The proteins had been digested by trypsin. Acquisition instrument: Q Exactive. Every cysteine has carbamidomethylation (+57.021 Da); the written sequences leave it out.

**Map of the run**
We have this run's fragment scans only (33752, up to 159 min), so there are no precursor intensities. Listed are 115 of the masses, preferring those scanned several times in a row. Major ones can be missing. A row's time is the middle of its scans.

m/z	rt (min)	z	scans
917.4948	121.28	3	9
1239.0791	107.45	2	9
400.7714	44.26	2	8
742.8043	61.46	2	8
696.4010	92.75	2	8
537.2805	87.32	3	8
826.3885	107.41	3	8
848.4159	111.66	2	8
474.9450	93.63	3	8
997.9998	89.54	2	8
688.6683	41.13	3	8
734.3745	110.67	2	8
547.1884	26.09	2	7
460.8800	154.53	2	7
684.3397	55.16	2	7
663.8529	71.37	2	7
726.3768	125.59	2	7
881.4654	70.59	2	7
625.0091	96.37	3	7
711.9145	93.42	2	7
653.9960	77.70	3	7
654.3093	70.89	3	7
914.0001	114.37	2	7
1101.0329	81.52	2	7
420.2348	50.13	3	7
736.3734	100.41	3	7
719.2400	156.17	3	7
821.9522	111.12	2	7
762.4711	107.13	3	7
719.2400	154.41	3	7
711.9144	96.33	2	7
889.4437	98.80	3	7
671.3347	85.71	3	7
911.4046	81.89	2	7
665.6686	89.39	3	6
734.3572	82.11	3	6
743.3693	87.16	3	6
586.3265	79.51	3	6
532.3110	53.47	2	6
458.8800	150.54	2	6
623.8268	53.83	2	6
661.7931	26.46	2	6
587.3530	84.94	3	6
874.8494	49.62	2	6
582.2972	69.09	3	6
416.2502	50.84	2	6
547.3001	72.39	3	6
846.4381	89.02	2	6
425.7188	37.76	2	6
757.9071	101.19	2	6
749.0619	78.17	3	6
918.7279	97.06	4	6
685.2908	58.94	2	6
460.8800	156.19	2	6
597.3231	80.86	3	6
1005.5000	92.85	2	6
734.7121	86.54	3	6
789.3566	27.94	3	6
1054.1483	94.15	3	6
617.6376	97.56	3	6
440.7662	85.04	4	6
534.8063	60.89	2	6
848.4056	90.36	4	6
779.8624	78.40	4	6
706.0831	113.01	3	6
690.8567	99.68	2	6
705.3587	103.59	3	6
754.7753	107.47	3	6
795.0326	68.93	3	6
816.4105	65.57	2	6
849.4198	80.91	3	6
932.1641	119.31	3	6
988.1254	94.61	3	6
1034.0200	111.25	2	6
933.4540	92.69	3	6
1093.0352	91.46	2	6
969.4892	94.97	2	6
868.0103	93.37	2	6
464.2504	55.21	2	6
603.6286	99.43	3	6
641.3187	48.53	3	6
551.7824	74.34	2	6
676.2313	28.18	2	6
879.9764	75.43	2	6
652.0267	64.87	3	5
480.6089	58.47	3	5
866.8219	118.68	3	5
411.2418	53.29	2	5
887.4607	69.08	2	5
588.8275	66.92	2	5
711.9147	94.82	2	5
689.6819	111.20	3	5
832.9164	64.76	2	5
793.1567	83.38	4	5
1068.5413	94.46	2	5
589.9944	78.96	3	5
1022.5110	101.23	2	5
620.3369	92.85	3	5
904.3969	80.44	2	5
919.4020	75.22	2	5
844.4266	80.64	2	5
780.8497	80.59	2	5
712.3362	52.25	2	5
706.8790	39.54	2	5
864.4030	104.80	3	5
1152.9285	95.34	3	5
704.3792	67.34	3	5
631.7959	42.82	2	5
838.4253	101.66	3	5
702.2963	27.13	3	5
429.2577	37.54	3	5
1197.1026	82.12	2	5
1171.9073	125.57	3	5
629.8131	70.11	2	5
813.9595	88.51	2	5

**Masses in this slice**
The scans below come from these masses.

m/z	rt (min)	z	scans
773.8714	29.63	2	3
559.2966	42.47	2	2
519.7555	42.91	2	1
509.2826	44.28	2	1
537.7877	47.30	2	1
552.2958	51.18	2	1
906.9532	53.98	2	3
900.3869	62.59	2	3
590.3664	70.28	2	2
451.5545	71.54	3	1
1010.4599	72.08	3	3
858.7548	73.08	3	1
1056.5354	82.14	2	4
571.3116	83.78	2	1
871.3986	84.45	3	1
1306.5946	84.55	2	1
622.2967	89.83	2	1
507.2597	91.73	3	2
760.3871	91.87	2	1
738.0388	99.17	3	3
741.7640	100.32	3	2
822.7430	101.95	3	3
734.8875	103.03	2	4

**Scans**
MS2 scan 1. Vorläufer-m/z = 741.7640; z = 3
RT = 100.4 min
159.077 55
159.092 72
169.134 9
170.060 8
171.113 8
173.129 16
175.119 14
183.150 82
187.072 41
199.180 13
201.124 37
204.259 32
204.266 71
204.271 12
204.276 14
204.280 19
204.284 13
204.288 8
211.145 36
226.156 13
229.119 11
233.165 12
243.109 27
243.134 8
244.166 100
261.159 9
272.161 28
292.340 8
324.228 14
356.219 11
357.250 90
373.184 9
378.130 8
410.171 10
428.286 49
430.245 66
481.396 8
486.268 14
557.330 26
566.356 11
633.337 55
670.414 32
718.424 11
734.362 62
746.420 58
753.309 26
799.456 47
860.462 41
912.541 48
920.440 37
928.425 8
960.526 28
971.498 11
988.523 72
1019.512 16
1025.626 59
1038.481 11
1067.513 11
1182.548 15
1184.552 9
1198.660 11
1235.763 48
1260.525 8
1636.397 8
ID: SREIFLNQPILLELEAPLK, probability 95%
Peak identities:
y3: 357.250
b8: 988.523
y9: 1025.626
b6: 746.420
b5: 633.337
y4: 428.286
y11: 1235.763
y8: 912.541
y7: 799.456
b7: 860.462
y6: 670.414
a8: 960.526
y5: 557.330
b4: 486.268
int PIL: 324.228
a6: 718.424
b10: 1198.660
int PILLE: 566.356
int LLE: 356.219
b8-NH3: 971.498
b3: 373.184

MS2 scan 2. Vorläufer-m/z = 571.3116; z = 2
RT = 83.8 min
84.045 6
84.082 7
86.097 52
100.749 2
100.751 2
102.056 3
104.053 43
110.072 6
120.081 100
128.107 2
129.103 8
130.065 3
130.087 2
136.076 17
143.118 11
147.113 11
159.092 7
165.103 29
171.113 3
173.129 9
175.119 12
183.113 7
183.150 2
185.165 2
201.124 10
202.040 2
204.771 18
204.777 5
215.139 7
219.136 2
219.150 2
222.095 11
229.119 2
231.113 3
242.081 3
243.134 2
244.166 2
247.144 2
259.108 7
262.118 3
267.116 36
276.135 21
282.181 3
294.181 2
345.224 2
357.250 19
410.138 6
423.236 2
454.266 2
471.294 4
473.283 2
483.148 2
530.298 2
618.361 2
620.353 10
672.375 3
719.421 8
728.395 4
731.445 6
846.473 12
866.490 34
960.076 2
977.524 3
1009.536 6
ID: FQFVFQGIR, probability 99%
Peak identities:
immonium F: 120.081
immonium L/I: 86.097
y7: 866.490
b2: 276.135
y1: 175.119
int GI-CO: 143.118
y5: 620.353
y6: 719.421
b2-NH3: 259.108
immonium Q-NH3: 84.045
int GI: 171.113
y8-NH3: 977.524
int FV: 247.144
int FV-CO: 219.150
y4: 473.283
y3: 345.224

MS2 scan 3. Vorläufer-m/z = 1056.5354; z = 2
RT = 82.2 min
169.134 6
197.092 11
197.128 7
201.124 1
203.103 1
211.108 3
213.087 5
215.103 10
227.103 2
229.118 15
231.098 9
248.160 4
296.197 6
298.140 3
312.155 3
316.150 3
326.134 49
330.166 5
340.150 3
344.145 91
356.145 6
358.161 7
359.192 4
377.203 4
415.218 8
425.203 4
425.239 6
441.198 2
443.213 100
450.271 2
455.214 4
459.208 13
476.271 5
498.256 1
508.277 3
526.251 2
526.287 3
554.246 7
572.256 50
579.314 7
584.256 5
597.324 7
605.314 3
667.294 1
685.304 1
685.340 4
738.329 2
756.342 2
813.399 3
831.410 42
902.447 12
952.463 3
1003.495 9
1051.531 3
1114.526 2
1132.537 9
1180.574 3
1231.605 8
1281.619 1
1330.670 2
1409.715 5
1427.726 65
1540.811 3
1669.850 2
ID: (+42.01)-ATEVEIPVVETAPEEVETK, probability 99%
Peak identities:
b4: 443.213
b3: 344.145
y13: 1427.726
b5: 572.256
b3-H2O: 326.134
y7: 831.410
int EV: 229.118
int TEVE: 459.208
y8: 902.447
b2-H2O: 197.092
b2: 215.103
int TE: 231.098
y9: 1003.495
y10: 1132.537
y11: 1231.605
a4: 415.218
int PV: 197.128
b5-H2O: 554.246
int EVE: 358.161
int PVVETA: 597.324
int PVVE: 425.239
int PV-CO: 169.134
int PVV: 296.197
int PEE: 356.145
int TE-H2O: 213.087
y13-H2O: 1409.715
int TEV: 330.166
y4: 476.271
int PEEVE: 584.256
int PEEV: 455.214
y3-H2O: 359.192
b6: 685.340
b4-H2O: 425.203
y2: 248.160
y3: 377.203
y7-H2O: 813.399
y5: 605.314
a3: 316.150
int EVE-H2O: 340.150
int PVVET: 526.287
y14: 1540.811
int EV-H2O: 211.108
int APE: 298.140
int TEV-H2O: 312.155
y15: 1669.850
int PE: 227.103
y10-H2O: 1114.526
y12: 1330.670
int PEEVET: 685.304
int EV-CO: 201.124
int TE-CO: 203.103

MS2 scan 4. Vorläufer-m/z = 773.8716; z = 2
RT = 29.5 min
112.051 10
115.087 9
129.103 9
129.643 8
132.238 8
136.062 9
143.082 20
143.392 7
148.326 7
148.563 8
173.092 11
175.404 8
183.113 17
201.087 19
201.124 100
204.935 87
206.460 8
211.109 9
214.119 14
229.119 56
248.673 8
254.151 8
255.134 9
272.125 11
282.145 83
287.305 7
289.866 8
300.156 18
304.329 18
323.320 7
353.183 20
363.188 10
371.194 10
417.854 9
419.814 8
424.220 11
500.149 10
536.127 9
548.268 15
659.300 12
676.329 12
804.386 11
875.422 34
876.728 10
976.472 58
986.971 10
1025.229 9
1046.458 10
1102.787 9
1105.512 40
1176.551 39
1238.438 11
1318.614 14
ID: EVAAAETAQQNASEK, probability 99%
Peak identities:
a2: 201.124
b3-H2O: 282.145
y9: 976.472
b2: 229.119
y10: 1105.512
y11: 1176.551
y8: 875.422
int AA: 143.082
b4-H2O: 353.183
int AE: 201.087
b3: 300.156
y5: 548.268
y13: 1318.614
int AAA: 214.119
y6-NH3: 659.300
y6: 676.329
int AAE: 272.125
int TA: 173.092
y7: 804.386
b5-H2O: 424.220
y3: 363.188
b4: 371.194
y1-H2O: 129.103
b2-H2O: 211.109
int AA-CO: 115.087

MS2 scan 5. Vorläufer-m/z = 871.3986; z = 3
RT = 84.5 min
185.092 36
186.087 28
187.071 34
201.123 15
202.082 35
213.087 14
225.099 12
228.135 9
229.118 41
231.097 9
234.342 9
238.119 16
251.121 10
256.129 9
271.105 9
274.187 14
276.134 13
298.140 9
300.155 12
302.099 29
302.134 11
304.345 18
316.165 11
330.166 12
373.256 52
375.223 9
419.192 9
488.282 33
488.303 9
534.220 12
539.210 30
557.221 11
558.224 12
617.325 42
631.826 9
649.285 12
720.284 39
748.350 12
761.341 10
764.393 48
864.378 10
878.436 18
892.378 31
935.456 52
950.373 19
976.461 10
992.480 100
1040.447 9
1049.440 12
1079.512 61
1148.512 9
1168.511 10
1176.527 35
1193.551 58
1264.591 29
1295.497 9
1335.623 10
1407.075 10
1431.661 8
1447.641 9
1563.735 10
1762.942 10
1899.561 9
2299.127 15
ID: ADDPSAYTEVVEAANSGGNFEDVVR, probability 99%
Peak identities:
y9: 992.480
y10: 1079.512
y11: 1193.551
y3: 373.256
y8: 935.456
y6: 764.393
y5: 617.325
int EV: 229.118
b7: 720.284
int PS: 185.092
int NS: 202.082
y11-NH3: 1176.527
b2: 187.071
y4: 488.282
b6-H2O: 539.210
y12: 1264.591
b3: 302.099
int AN: 186.087
b9: 950.373
y7: 878.436
int PSA-H2O: 238.119
int EV-CO: 201.123
y2: 274.187
int DP: 213.087
int TEV: 330.166
int PSAYTE: 649.285
int VEA: 300.155
b10: 1049.440
b6: 557.221
y13: 1335.623
y15: 1563.735
y14-NH3: 1447.641
int PSA: 256.129
int PSAY: 419.192
b11: 1148.512
int TE: 231.097

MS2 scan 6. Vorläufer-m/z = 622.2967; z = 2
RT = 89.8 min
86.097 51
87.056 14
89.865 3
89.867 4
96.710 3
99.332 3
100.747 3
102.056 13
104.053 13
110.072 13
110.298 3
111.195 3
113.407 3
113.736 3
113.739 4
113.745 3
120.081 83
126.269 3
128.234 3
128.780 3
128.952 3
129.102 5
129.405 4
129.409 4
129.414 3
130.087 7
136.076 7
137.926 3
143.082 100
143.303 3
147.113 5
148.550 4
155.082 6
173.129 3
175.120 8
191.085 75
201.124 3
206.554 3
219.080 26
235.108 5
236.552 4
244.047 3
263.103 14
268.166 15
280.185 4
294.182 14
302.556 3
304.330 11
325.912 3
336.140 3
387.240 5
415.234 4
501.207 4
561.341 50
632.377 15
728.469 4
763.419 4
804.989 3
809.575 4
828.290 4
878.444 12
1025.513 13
ID: SMFDMAPGLFK, probability 99%
Peak identities:
immonium F: 120.081
a2: 191.085
immonium L/I: 86.097
y5: 561.341
b2: 219.080
int PGL: 268.166
y6: 632.377
int FD: 263.103
y2: 294.182
y9: 1025.513
immonium M: 104.053
y8: 878.444
y1-NH3: 130.087
int PG: 155.082
y1-H2O: 129.102
y1: 147.113
int FD-CO: 235.108
int PGLF: 415.234
y7: 763.419

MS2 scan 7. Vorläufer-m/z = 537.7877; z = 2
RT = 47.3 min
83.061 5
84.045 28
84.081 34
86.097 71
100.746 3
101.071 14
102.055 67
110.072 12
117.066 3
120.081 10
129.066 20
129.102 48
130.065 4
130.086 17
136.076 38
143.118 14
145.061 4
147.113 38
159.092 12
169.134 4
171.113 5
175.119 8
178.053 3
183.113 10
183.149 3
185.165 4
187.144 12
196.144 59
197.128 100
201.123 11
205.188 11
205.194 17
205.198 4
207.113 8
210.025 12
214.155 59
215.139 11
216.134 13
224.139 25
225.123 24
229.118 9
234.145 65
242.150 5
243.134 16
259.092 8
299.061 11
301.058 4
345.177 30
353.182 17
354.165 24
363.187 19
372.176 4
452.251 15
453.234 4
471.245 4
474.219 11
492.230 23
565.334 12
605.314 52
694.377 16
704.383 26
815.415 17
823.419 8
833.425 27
ID: QIEVLEESK, probability 99%
Peak identities:
immonium L/I: 86.097
immonium E: 102.055
y2: 234.145
a2: 214.155
y5: 605.314
y1-H2O: 129.102
y1: 147.113
immonium K-NH3: 84.081
y3-H2O: 345.177
immonium E-H2O: 84.045
y7: 833.425
y6: 704.383
b2-H2O: 224.139
b3-NH3: 354.165
b2-NH3: 225.123
y4: 492.230
y3: 363.187
y1-NH3: 130.086
b3-H2O: 353.182
y7-H2O: 815.415
int IE: 243.134
b6-H2O: 694.377
b4-H2O: 452.251
a1: 101.071
y2-H2O: 216.134
b5-H2O: 565.334
y4-H2O: 474.219
int IE-CO: 215.139
int EV-CO: 201.123
int EV: 229.118
b7-H2O: 823.419
int EE: 259.092
b2: 242.150
int LEE: 372.176
int EVLE: 471.245
b4-NH3: 453.234

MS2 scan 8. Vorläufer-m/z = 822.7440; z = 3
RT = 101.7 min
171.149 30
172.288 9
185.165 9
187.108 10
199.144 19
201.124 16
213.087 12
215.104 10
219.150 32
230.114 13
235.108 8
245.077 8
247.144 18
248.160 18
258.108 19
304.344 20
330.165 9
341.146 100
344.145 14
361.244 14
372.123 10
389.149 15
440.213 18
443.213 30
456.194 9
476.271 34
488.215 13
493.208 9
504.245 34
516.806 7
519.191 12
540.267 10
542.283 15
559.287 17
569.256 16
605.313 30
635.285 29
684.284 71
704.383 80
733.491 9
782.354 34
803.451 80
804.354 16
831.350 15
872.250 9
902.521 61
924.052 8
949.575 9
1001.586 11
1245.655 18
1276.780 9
ID: FVQEMFPDQVEDVVVVEDLTK, probability 99%
Peak identities:
int PDQ: 341.146
y7: 803.451
y6: 704.383
int PDQVED: 684.284
y8: 902.521
b6: 782.354
b4: 504.245
y4: 476.271
a2: 219.150
y5: 605.313
int VEDV: 443.213
int VV-CO: 171.149
b5: 635.285
int VV: 199.144
int QE: 258.108
y2: 248.160
y11: 1245.655
b2: 247.144
int PDQV: 440.213
int PDQVE: 569.256
int QEM: 389.149
int VED: 344.145
y3: 361.244
int VQEM: 488.215
int QE-CO: 230.114
int PD: 213.087
y9: 1001.586
int DV: 215.104
int DV-CO: 187.108
int DLT: 330.165
int ED: 245.077

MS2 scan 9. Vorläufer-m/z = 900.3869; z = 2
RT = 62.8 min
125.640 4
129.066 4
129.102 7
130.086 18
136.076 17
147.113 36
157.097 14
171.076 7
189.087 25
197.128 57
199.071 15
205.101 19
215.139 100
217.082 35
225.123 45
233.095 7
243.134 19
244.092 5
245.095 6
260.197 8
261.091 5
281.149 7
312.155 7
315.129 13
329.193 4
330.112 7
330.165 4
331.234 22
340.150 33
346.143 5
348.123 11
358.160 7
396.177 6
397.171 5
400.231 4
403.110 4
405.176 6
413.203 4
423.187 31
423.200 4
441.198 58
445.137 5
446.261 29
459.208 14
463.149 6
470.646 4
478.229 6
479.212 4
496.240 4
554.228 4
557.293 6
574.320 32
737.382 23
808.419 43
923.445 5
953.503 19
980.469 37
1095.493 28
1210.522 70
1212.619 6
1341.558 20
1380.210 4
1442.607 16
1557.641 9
ID: none found

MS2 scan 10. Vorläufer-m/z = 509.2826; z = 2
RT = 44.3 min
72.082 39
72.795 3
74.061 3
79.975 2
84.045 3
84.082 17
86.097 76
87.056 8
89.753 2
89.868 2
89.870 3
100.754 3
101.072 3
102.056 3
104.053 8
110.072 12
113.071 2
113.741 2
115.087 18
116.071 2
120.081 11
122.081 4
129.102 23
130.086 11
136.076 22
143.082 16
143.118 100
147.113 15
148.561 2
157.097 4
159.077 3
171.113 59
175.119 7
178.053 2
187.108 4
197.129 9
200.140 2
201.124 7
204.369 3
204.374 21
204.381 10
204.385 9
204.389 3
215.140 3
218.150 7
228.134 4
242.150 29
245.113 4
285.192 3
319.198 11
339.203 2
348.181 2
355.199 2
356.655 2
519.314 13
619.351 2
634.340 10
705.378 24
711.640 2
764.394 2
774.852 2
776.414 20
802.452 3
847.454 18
ID: GLAAADSLTAK, probability 99%
Peak identities:
a2: 143.118
immonium L/I: 86.097
b2: 171.113
b3: 242.150
y7: 705.378
y1-H2O: 129.102
y8: 776.414
y9: 847.454
int AA-CO: 115.087
immonium K-NH3: 84.082
int AA: 143.082
y1: 147.113
y5: 519.314
y1-NH3: 130.086
y3: 319.198
y6: 634.340
int LT-H2O: 197.129
y2: 218.150
y2-NH3: 201.124
immonium T: 74.061
int LT: 215.140
y2-H2O: 200.140

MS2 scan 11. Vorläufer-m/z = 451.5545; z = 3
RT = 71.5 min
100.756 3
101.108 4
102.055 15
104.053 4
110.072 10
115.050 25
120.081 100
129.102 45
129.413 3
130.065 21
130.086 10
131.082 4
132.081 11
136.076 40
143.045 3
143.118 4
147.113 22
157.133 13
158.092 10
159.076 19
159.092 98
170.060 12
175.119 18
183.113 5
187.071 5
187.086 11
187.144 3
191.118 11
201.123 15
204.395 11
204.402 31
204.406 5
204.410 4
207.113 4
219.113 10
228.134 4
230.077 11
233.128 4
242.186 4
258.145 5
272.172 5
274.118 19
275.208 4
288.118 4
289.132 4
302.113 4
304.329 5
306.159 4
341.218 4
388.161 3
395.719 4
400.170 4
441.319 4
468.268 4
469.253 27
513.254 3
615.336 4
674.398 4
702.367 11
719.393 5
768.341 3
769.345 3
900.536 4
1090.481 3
ID: GGDWFASFGRPR, probability 99%
Peak identities:
immonium F: 120.081
immonium W: 159.092
y8 2+: 469.253
b2: 115.050
int AS: 159.076
int DW-CO: 274.118
y1: 175.119
int FA-CO: 191.118
b3: 230.077
y6-NH3: 702.367
int FA: 219.113
y1-NH3: 158.092
y6: 719.393
y2: 272.172
y7 2+: 395.719
y5-NH3: 615.336
int AS-CO: 131.082
y4-NH3: 468.268
int DW: 302.113

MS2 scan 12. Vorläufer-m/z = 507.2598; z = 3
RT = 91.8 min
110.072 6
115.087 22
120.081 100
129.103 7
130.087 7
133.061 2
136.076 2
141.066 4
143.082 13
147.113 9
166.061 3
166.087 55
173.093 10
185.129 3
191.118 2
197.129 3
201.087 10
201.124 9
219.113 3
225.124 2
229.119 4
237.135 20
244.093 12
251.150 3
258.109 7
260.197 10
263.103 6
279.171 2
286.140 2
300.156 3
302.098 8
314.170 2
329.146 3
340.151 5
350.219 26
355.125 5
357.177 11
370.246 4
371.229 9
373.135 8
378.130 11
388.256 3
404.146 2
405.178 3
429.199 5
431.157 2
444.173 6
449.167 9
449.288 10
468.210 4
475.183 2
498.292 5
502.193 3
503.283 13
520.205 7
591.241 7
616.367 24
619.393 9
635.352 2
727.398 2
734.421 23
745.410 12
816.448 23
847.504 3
ID: AAFDDAIAELDQLK, probability 99%
Peak identities:
immonium F: 120.081
y5: 616.367
y7: 816.448
a2: 115.087
y4: 503.283
b2: 143.082
int DQ: 244.093
y6: 745.410
int FDD: 378.130
int LDQ: 357.177
y2: 260.197
int AE: 201.087
int AE-CO: 173.093
int AFDD: 449.167
y3-NH3: 371.229
int LD-CO: 201.124
y1: 147.113
int DDA: 302.098
b5: 520.205
b6: 591.241
y1-H2O: 129.103
y1-NH3: 130.087
int FD: 263.103
int AELD: 429.199
int LD: 229.119
y3-H2O: 370.246
int DAI: 300.156
int AF: 219.113
int AI: 185.129
y3: 388.256
b5-H2O: 502.193
b4: 405.178
y6-H2O: 727.398
int IAE: 314.170
int AF-CO: 191.118

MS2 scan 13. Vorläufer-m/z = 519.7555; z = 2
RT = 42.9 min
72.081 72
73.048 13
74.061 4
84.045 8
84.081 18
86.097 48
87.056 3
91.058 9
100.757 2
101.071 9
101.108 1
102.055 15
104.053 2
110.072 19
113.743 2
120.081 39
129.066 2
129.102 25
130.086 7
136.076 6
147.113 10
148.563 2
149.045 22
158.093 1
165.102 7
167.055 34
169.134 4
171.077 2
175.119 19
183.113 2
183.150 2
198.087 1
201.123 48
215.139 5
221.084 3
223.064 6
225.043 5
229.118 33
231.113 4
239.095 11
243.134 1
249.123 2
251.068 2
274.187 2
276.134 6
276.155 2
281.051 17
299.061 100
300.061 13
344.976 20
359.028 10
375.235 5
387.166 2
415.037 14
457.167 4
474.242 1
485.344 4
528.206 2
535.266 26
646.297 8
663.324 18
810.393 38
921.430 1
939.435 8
ID: VEFQCTVR, probability 99%
Peak identities:
immonium V: 72.081
a2: 201.123
immonium F: 120.081
y6: 810.393
b2: 229.118
y4: 535.266
y1: 175.119
y5: 663.324
immonium E: 102.055
immonium Q: 101.071
immonium E-H2O: 84.045
y7: 939.435
y5-NH3: 646.297
y3: 375.235
immonium T: 74.061
y2: 274.187
y7-H2O: 921.430
y1-NH3: 158.093

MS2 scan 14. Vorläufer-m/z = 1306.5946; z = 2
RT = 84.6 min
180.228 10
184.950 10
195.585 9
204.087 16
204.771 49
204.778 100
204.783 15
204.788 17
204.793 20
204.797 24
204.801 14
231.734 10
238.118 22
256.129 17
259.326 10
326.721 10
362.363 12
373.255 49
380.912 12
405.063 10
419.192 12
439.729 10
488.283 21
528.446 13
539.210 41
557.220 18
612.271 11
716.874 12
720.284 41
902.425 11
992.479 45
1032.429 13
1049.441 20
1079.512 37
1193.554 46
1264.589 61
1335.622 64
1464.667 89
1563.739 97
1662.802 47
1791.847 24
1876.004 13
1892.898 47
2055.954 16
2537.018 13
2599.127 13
Same neutral mass as scan 5, in a different charge state and at about the same time. Shared peaks include that scan's y3, y4, y9, y10, y11, y12, y13 and y15.
ID: ADDPSAYTEVVEAANSGGNFEDVVR, probability 99%
Peak identities:
y15: 1563.739
y14: 1464.667
y13: 1335.622
y12: 1264.589
y3: 373.255
y18: 1892.898
y16: 1662.802
y11: 1193.554
y9: 992.479
b6-H2O: 539.210
b7: 720.284
y10: 1079.512
y17: 1791.847
int PSA-H2O: 238.118
y4: 488.283
b10: 1049.441
b6: 557.220
int PSA: 256.129
y19: 2055.954
int PSAY: 419.192

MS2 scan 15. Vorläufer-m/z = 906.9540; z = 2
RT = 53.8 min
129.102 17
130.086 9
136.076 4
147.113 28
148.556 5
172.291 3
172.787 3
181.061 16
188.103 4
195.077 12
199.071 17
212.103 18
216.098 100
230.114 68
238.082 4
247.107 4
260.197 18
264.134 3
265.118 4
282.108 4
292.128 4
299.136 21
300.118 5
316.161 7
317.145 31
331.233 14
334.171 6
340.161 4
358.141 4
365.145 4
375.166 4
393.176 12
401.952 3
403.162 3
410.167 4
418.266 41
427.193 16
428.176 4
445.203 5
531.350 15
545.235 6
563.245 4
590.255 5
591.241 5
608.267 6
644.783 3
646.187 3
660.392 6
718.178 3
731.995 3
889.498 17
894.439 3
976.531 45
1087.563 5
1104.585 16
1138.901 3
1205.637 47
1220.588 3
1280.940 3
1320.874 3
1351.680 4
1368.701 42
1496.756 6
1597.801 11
ID: SQTQYTQSTQEISALK, probability 99%
Peak identities:
b2: 216.098
int QT: 230.114
y11: 1205.637
y9: 976.531
y12: 1368.701
y4: 418.266
b3: 317.145
y1: 147.113
b3-H2O: 299.136
y2: 260.197
int QT-H2O: 212.103
b2-NH3: 199.071
y8: 889.498
y1-H2O: 129.102
y10: 1104.585
b4-H2O: 427.193
y5: 531.350
y3: 331.233
int TQY: 393.176
y14: 1597.801
y1-NH3: 130.086
b5: 608.267
y6: 660.392
y13: 1496.756
b3-NH3: 300.118
b4: 445.203
y10-NH3: 1087.563
b5-H2O: 590.255
b5-NH3: 591.241
int YT: 265.118
immonium Y: 136.076
a2: 188.103
int TQY-H2O: 375.166
b4-NH3: 428.176
int YT-H2O: 247.107
y12-NH3: 1351.680
int QY: 292.128
int QY-CO: 264.134

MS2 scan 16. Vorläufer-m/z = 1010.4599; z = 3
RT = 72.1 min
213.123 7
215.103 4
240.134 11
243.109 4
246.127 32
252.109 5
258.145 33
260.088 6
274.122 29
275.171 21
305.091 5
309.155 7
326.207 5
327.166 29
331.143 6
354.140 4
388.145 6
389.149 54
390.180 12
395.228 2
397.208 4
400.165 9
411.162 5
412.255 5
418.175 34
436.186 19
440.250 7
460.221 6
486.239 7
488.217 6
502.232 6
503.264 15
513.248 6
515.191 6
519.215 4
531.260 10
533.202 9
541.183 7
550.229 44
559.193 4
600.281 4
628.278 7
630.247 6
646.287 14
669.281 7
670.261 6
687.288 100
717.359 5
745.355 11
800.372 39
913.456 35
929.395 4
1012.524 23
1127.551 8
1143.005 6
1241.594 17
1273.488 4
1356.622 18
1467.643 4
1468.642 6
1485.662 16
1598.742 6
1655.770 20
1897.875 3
ID: SGLCLDVSGDQGGQGLEDNDVLIHNCEK, probability 99%
Peak identities:
y5: 687.288
int CLD: 389.149
y4: 550.229
y6: 800.372
y7: 913.456
b4: 418.175
b3: 258.145
int LC-CO: 246.127
int LC: 274.122
y8: 1012.524
y14: 1655.770
y3: 436.186
y11: 1356.622
y10: 1241.594
y12: 1485.662
a5: 503.264
b6: 646.287
a4: 390.180
b7: 745.355
b3-H2O: 240.134
b5: 531.260
y4-NH3: 533.202
b4-H2O: 400.165
y9: 1127.551
b6-H2O: 628.278
int HNCE: 541.183
y5-H2O: 669.281
int LCLD: 502.232
y21 2+: 1143.005
int SGDQ: 388.145
int CLDV: 488.217
y13: 1598.742
y12-NH3: 1468.642
int SGD: 260.088
b5-H2O: 513.248
y5-NH3: 670.261
int GLC: 331.143
int HN: 252.109
a7: 717.359
y12-H2O: 1467.643
int QGG: 243.109
int DV: 215.103
y17: 1897.875

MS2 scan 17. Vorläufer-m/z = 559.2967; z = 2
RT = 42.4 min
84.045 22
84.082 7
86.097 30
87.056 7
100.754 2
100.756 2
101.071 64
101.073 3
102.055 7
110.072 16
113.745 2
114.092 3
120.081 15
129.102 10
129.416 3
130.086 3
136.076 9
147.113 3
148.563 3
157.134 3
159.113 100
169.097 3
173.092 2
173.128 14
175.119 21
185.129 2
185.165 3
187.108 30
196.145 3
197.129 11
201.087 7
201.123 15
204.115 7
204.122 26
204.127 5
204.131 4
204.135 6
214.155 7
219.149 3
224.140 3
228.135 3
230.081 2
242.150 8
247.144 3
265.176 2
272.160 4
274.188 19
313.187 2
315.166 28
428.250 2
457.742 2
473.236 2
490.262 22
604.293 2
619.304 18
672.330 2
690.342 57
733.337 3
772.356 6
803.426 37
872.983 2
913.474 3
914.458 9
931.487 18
ID: SVQLAESEVR, probability 99%
Peak identities:
a2: 159.113
immonium Q: 101.071
y6: 690.342
y7: 803.426
b2: 187.108
immonium L/I: 86.097
b3: 315.166
immonium E-H2O: 84.045
y4: 490.262
y1: 175.119
y2: 274.188
y8: 931.487
y5: 619.304
y8-NH3: 914.458
int QL: 242.150
int AE: 201.087
int QL-CO: 214.155
immonium E: 102.055
int LA-CO: 157.134
y8-H2O: 913.474
int VQ: 228.135
b2-H2O: 169.097
b4: 428.250
int AE-CO: 173.092
y4-NH3: 473.236
int LA: 185.129
y6-H2O: 672.330
int QLA: 313.187

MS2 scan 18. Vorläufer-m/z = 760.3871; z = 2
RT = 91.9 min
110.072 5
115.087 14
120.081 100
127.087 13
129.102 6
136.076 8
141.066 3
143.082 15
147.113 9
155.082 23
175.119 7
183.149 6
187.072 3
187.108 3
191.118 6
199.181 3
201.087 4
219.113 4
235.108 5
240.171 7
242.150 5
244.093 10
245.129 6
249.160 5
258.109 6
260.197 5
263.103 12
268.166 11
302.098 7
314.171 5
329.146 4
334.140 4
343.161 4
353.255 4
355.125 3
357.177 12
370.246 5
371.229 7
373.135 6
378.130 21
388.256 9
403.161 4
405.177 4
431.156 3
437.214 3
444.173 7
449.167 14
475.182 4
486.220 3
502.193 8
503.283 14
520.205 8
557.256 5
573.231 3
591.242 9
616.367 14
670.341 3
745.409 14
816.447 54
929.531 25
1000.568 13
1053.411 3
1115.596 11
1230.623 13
The same neutral mass as scan 12, at another charge and at about the same time. The peaks in common include that scan's b6, y1, y2, y3, y4, y5, y6 and y7.
ID: AAFDDAIAELDQLK, probability 99%
Peak identities:
immonium F: 120.081
y7: 816.447
y8: 929.531
int FDD: 378.130
b2: 143.082
y5: 616.367
y4: 503.283
a2: 115.087
y6: 745.409
int AFDD: 449.167
y11: 1230.623
y9: 1000.568
int FD: 263.103
int LDQ: 357.177
y10: 1115.596
int DQ: 244.093
y1: 147.113
y3: 388.256
b6: 591.242
b5: 520.205
b5-H2O: 502.193
y3-NH3: 371.229
int DDA: 302.098
y1-H2O: 129.102
int AF-CO: 191.118
int QL: 242.150
int IAE: 314.171
y3-H2O: 370.246
y2: 260.197
int FD-CO: 235.108
b4: 405.177
int AE: 201.087
int AFD: 334.140
int AF: 219.113
b6-H2O: 573.231
int ELDQ: 486.220
int DA: 187.072

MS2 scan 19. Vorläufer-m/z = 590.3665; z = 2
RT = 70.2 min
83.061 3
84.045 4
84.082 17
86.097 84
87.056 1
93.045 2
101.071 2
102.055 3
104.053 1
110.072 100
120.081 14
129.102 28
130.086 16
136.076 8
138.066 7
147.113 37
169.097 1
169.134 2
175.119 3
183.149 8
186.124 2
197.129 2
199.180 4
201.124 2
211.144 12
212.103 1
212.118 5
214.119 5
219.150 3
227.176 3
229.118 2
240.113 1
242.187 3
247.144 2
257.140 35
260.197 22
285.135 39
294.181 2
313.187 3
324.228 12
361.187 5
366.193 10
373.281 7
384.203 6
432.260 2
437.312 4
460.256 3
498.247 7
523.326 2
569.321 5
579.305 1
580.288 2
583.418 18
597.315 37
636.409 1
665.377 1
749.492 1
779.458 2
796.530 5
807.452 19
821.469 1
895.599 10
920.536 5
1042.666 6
ID: HFVNVPIILK, probability 99%
Peak identities:
immonium H: 110.072
immonium L/I: 86.097
b2: 285.135
y1: 147.113
b5: 597.315
a2: 257.140
y1-H2O: 129.102
y2: 260.197
b7: 807.452
y5: 583.418
immonium K-NH3: 84.082
y1-NH3: 130.086
immonium F: 120.081
int PII: 324.228
int PI: 211.144
y8: 895.599
b3-H2O: 366.193
int PI-CO: 183.149
y3: 373.281
b4: 498.247
y9: 1042.666
b3: 384.203
int VN: 214.119
y7: 796.530
a5: 569.321
int FVN: 361.187
b8: 920.536
int II-CO: 199.180
int PIIL: 437.312
int II: 227.176
int VNV: 313.187
y2-H2O: 242.187
int FVNV: 460.256
int FV-CO: 219.150
int VP-CO: 169.134
int FV: 247.144
a7: 779.458
int VP: 197.129
b5-NH3: 580.288
int VN-CO: 186.124
immonium N: 87.056
b5-H2O: 579.305

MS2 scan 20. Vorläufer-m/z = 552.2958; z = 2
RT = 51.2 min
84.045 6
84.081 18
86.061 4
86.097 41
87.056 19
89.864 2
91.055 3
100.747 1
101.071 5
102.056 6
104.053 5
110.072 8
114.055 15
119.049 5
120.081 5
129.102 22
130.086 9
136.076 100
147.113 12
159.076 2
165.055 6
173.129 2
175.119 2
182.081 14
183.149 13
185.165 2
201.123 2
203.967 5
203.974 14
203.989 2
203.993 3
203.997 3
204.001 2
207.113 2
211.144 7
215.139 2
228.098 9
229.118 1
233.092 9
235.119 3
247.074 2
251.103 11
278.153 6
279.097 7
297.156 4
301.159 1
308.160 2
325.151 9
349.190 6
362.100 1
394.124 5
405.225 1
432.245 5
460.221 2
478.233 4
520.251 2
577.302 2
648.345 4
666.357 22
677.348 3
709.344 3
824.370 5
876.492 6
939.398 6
ID: (+42.01)-ANPLPHGLDK, probability 99%
Peak identities:
immonium L/I: 86.097
y1-H2O: 129.102
y6: 666.357
immonium N: 87.056
immonium K-NH3: 84.081
b1: 114.055
y1: 147.113
b2: 228.098
y1-NH3: 130.086
b3: 325.151
immonium H: 110.072
y8: 876.492
y4: 432.245
a3: 297.156
a1: 86.061
y6-H2O: 648.345
int PHGLD: 520.251
int LPHG: 405.225
Probable co-eluting peptide: YDDMVEAMK, 2+, precursor 551.23. Ions: y2 278.153, b2 279.097, y3 349.190, b3 394.124, y4 478.233, y5 577.302

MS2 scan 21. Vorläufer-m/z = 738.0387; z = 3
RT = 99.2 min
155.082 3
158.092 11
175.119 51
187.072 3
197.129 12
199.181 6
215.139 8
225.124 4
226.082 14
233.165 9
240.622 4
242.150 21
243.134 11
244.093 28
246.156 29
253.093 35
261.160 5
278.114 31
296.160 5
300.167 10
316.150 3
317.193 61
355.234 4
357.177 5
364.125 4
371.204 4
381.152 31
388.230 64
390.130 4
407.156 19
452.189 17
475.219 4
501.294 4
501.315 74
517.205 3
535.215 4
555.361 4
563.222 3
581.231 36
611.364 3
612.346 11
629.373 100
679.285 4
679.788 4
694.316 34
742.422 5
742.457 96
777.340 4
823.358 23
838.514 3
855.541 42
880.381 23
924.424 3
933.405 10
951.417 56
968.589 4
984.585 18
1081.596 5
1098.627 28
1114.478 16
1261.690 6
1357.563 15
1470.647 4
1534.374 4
ID: DHQAELEGAYNELLQLAAAR, probability 99%
Peak identities:
y6: 629.373
y7: 742.457
y5: 501.315
y4: 388.230
y3: 317.193
b9: 951.417
y1: 175.119
y8: 855.541
b5: 581.231
b2: 253.093
b6: 694.316
b3: 381.152
int YN: 278.114
y2: 246.156
y10: 1098.627
int NE: 244.093
b8: 880.381
b7: 823.358
int LQ: 242.150
int YNE: 407.156
y9: 984.585
b4: 452.189
b10: 1114.478
b12: 1357.563
int NE-H2O: 226.082
y6-NH3: 612.346
int EL: 243.134
y1-NH3: 158.092
y3-NH3: 300.167
b9-H2O: 933.405
int EL-CO: 215.139
y11: 1261.690
y10-NH3: 1081.596
int NEL: 357.177
int LLQ: 355.234
y4-NH3: 371.204
int EL-H2O: 225.124
b3-NH3: 364.125
b13: 1470.647
b12 2+ M+1: 679.788
b12 2+: 679.285
b5-H2O: 563.222
int EG: 187.072
y8-NH3: 838.514

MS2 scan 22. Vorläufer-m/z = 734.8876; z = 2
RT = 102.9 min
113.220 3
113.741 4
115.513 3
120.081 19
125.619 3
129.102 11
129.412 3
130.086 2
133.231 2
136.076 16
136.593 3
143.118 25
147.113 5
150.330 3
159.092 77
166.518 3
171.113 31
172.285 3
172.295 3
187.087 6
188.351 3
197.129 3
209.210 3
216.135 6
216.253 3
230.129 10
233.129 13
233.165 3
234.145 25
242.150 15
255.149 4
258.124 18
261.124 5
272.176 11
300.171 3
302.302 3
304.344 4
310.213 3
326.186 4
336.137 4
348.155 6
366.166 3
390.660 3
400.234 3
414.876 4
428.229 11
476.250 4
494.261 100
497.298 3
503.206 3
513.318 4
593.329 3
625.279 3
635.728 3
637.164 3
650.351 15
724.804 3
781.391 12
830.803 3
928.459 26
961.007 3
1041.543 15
ID: GLAWLFMGVPYSK, probability 99%
Peak identities:
y4: 494.261
immonium W: 159.092
b2: 171.113
y8: 928.459
y2: 234.145
a2: 143.118
immonium F: 120.081
int AW: 258.124
immonium Y: 136.076
b3: 242.150
y9: 1041.543
y6: 650.351
int PY-CO: 233.129
y7: 781.391
y1-H2O: 129.102
int WL-CO: 272.176
b4: 428.229
int AW-CO: 230.129
int PYS: 348.155
y2-H2O: 216.135
y1: 147.113
int PY: 261.124
y4-H2O: 476.250
int FMG: 336.137
int WL: 300.171
a4: 400.234
int VP: 197.129
y5: 593.329
y1-NH3: 130.086

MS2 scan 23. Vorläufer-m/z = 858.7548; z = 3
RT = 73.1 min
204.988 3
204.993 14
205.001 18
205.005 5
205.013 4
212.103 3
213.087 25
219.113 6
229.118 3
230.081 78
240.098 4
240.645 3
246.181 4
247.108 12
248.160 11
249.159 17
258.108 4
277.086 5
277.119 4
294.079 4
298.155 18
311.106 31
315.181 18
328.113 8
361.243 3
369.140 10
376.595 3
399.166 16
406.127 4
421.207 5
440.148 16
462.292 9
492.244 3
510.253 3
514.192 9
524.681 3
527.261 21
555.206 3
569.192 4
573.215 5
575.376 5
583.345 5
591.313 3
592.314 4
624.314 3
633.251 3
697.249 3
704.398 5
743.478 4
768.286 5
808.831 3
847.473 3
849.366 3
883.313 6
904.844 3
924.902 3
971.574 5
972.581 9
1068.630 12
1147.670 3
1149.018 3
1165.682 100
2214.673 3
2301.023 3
ID: YM(+15.99)EEQADPN(+0.98)WKPPPEAVITLTK, probability 85% / YM(+15.99)EEQADPNWKPPPEAVITLTK with an M+1 precursor, probability 5%
Peak identities (top candidate):
y11: 1165.682
b2: 311.106
int PN(+0.98)WK: 527.261
b3: 440.148
int PN(+0.98)W: 399.166
b2-CH4SO: 247.108
y10: 1068.630
y2: 248.160
y4: 462.292
int DPN(+0.98)W: 514.192
int DPN(+0.98): 328.113
b7: 883.313
y11 2+: 583.345
y9: 971.574
y5: 575.376
int PPPE: 421.207
b6: 768.286
b4: 569.192
int M(+15.99)EE: 406.127
int PPPEA: 492.244
b5-CH4SO: 633.251
b5: 697.249
y11-H2O: 1147.670
int PPPEAV: 591.313
y3: 361.243
int PN(+0.98)WKP: 624.314

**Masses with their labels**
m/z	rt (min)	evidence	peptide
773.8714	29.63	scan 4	EVAAAETAQQNASEK
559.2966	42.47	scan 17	SVQLAESEVR
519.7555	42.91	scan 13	VEFQCTVR
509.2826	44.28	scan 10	GLAAADSLTAK
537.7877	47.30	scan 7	QIEVLEESK
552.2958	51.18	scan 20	(+42.01)-ANPLPHGLDK
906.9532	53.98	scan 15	SQTQYTQSTQEISALK
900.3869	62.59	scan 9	unknown
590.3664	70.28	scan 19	HFVNVPIILK
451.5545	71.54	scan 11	GGDWFASFGRPR
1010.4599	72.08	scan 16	SGLCLDVSGDQGGQGLEDNDVLIHNCEK
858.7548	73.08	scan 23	YM(+15.99)EEQADPN(+0.98)WKPPPEAVITLTK
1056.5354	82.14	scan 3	(+42.01)-ATEVEIPVVETAPEEVETK
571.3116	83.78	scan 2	FQFVFQGIR
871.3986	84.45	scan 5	ADDPSAYTEVVEAANSGGNFEDVVR
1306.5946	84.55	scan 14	ADDPSAYTEVVEAANSGGNFEDVVR
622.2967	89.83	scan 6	SMFDMAPGLFK
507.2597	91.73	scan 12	AAFDDAIAELDQLK
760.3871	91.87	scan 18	AAFDDAIAELDQLK
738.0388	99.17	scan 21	DHQAELEGAYNELLQLAAAR
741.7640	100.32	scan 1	SREIFLNQPILLELEAPLK
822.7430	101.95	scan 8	FVQEMFPDQVEDVVVVEDLTK
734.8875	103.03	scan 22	GLAWLFMGVPYSK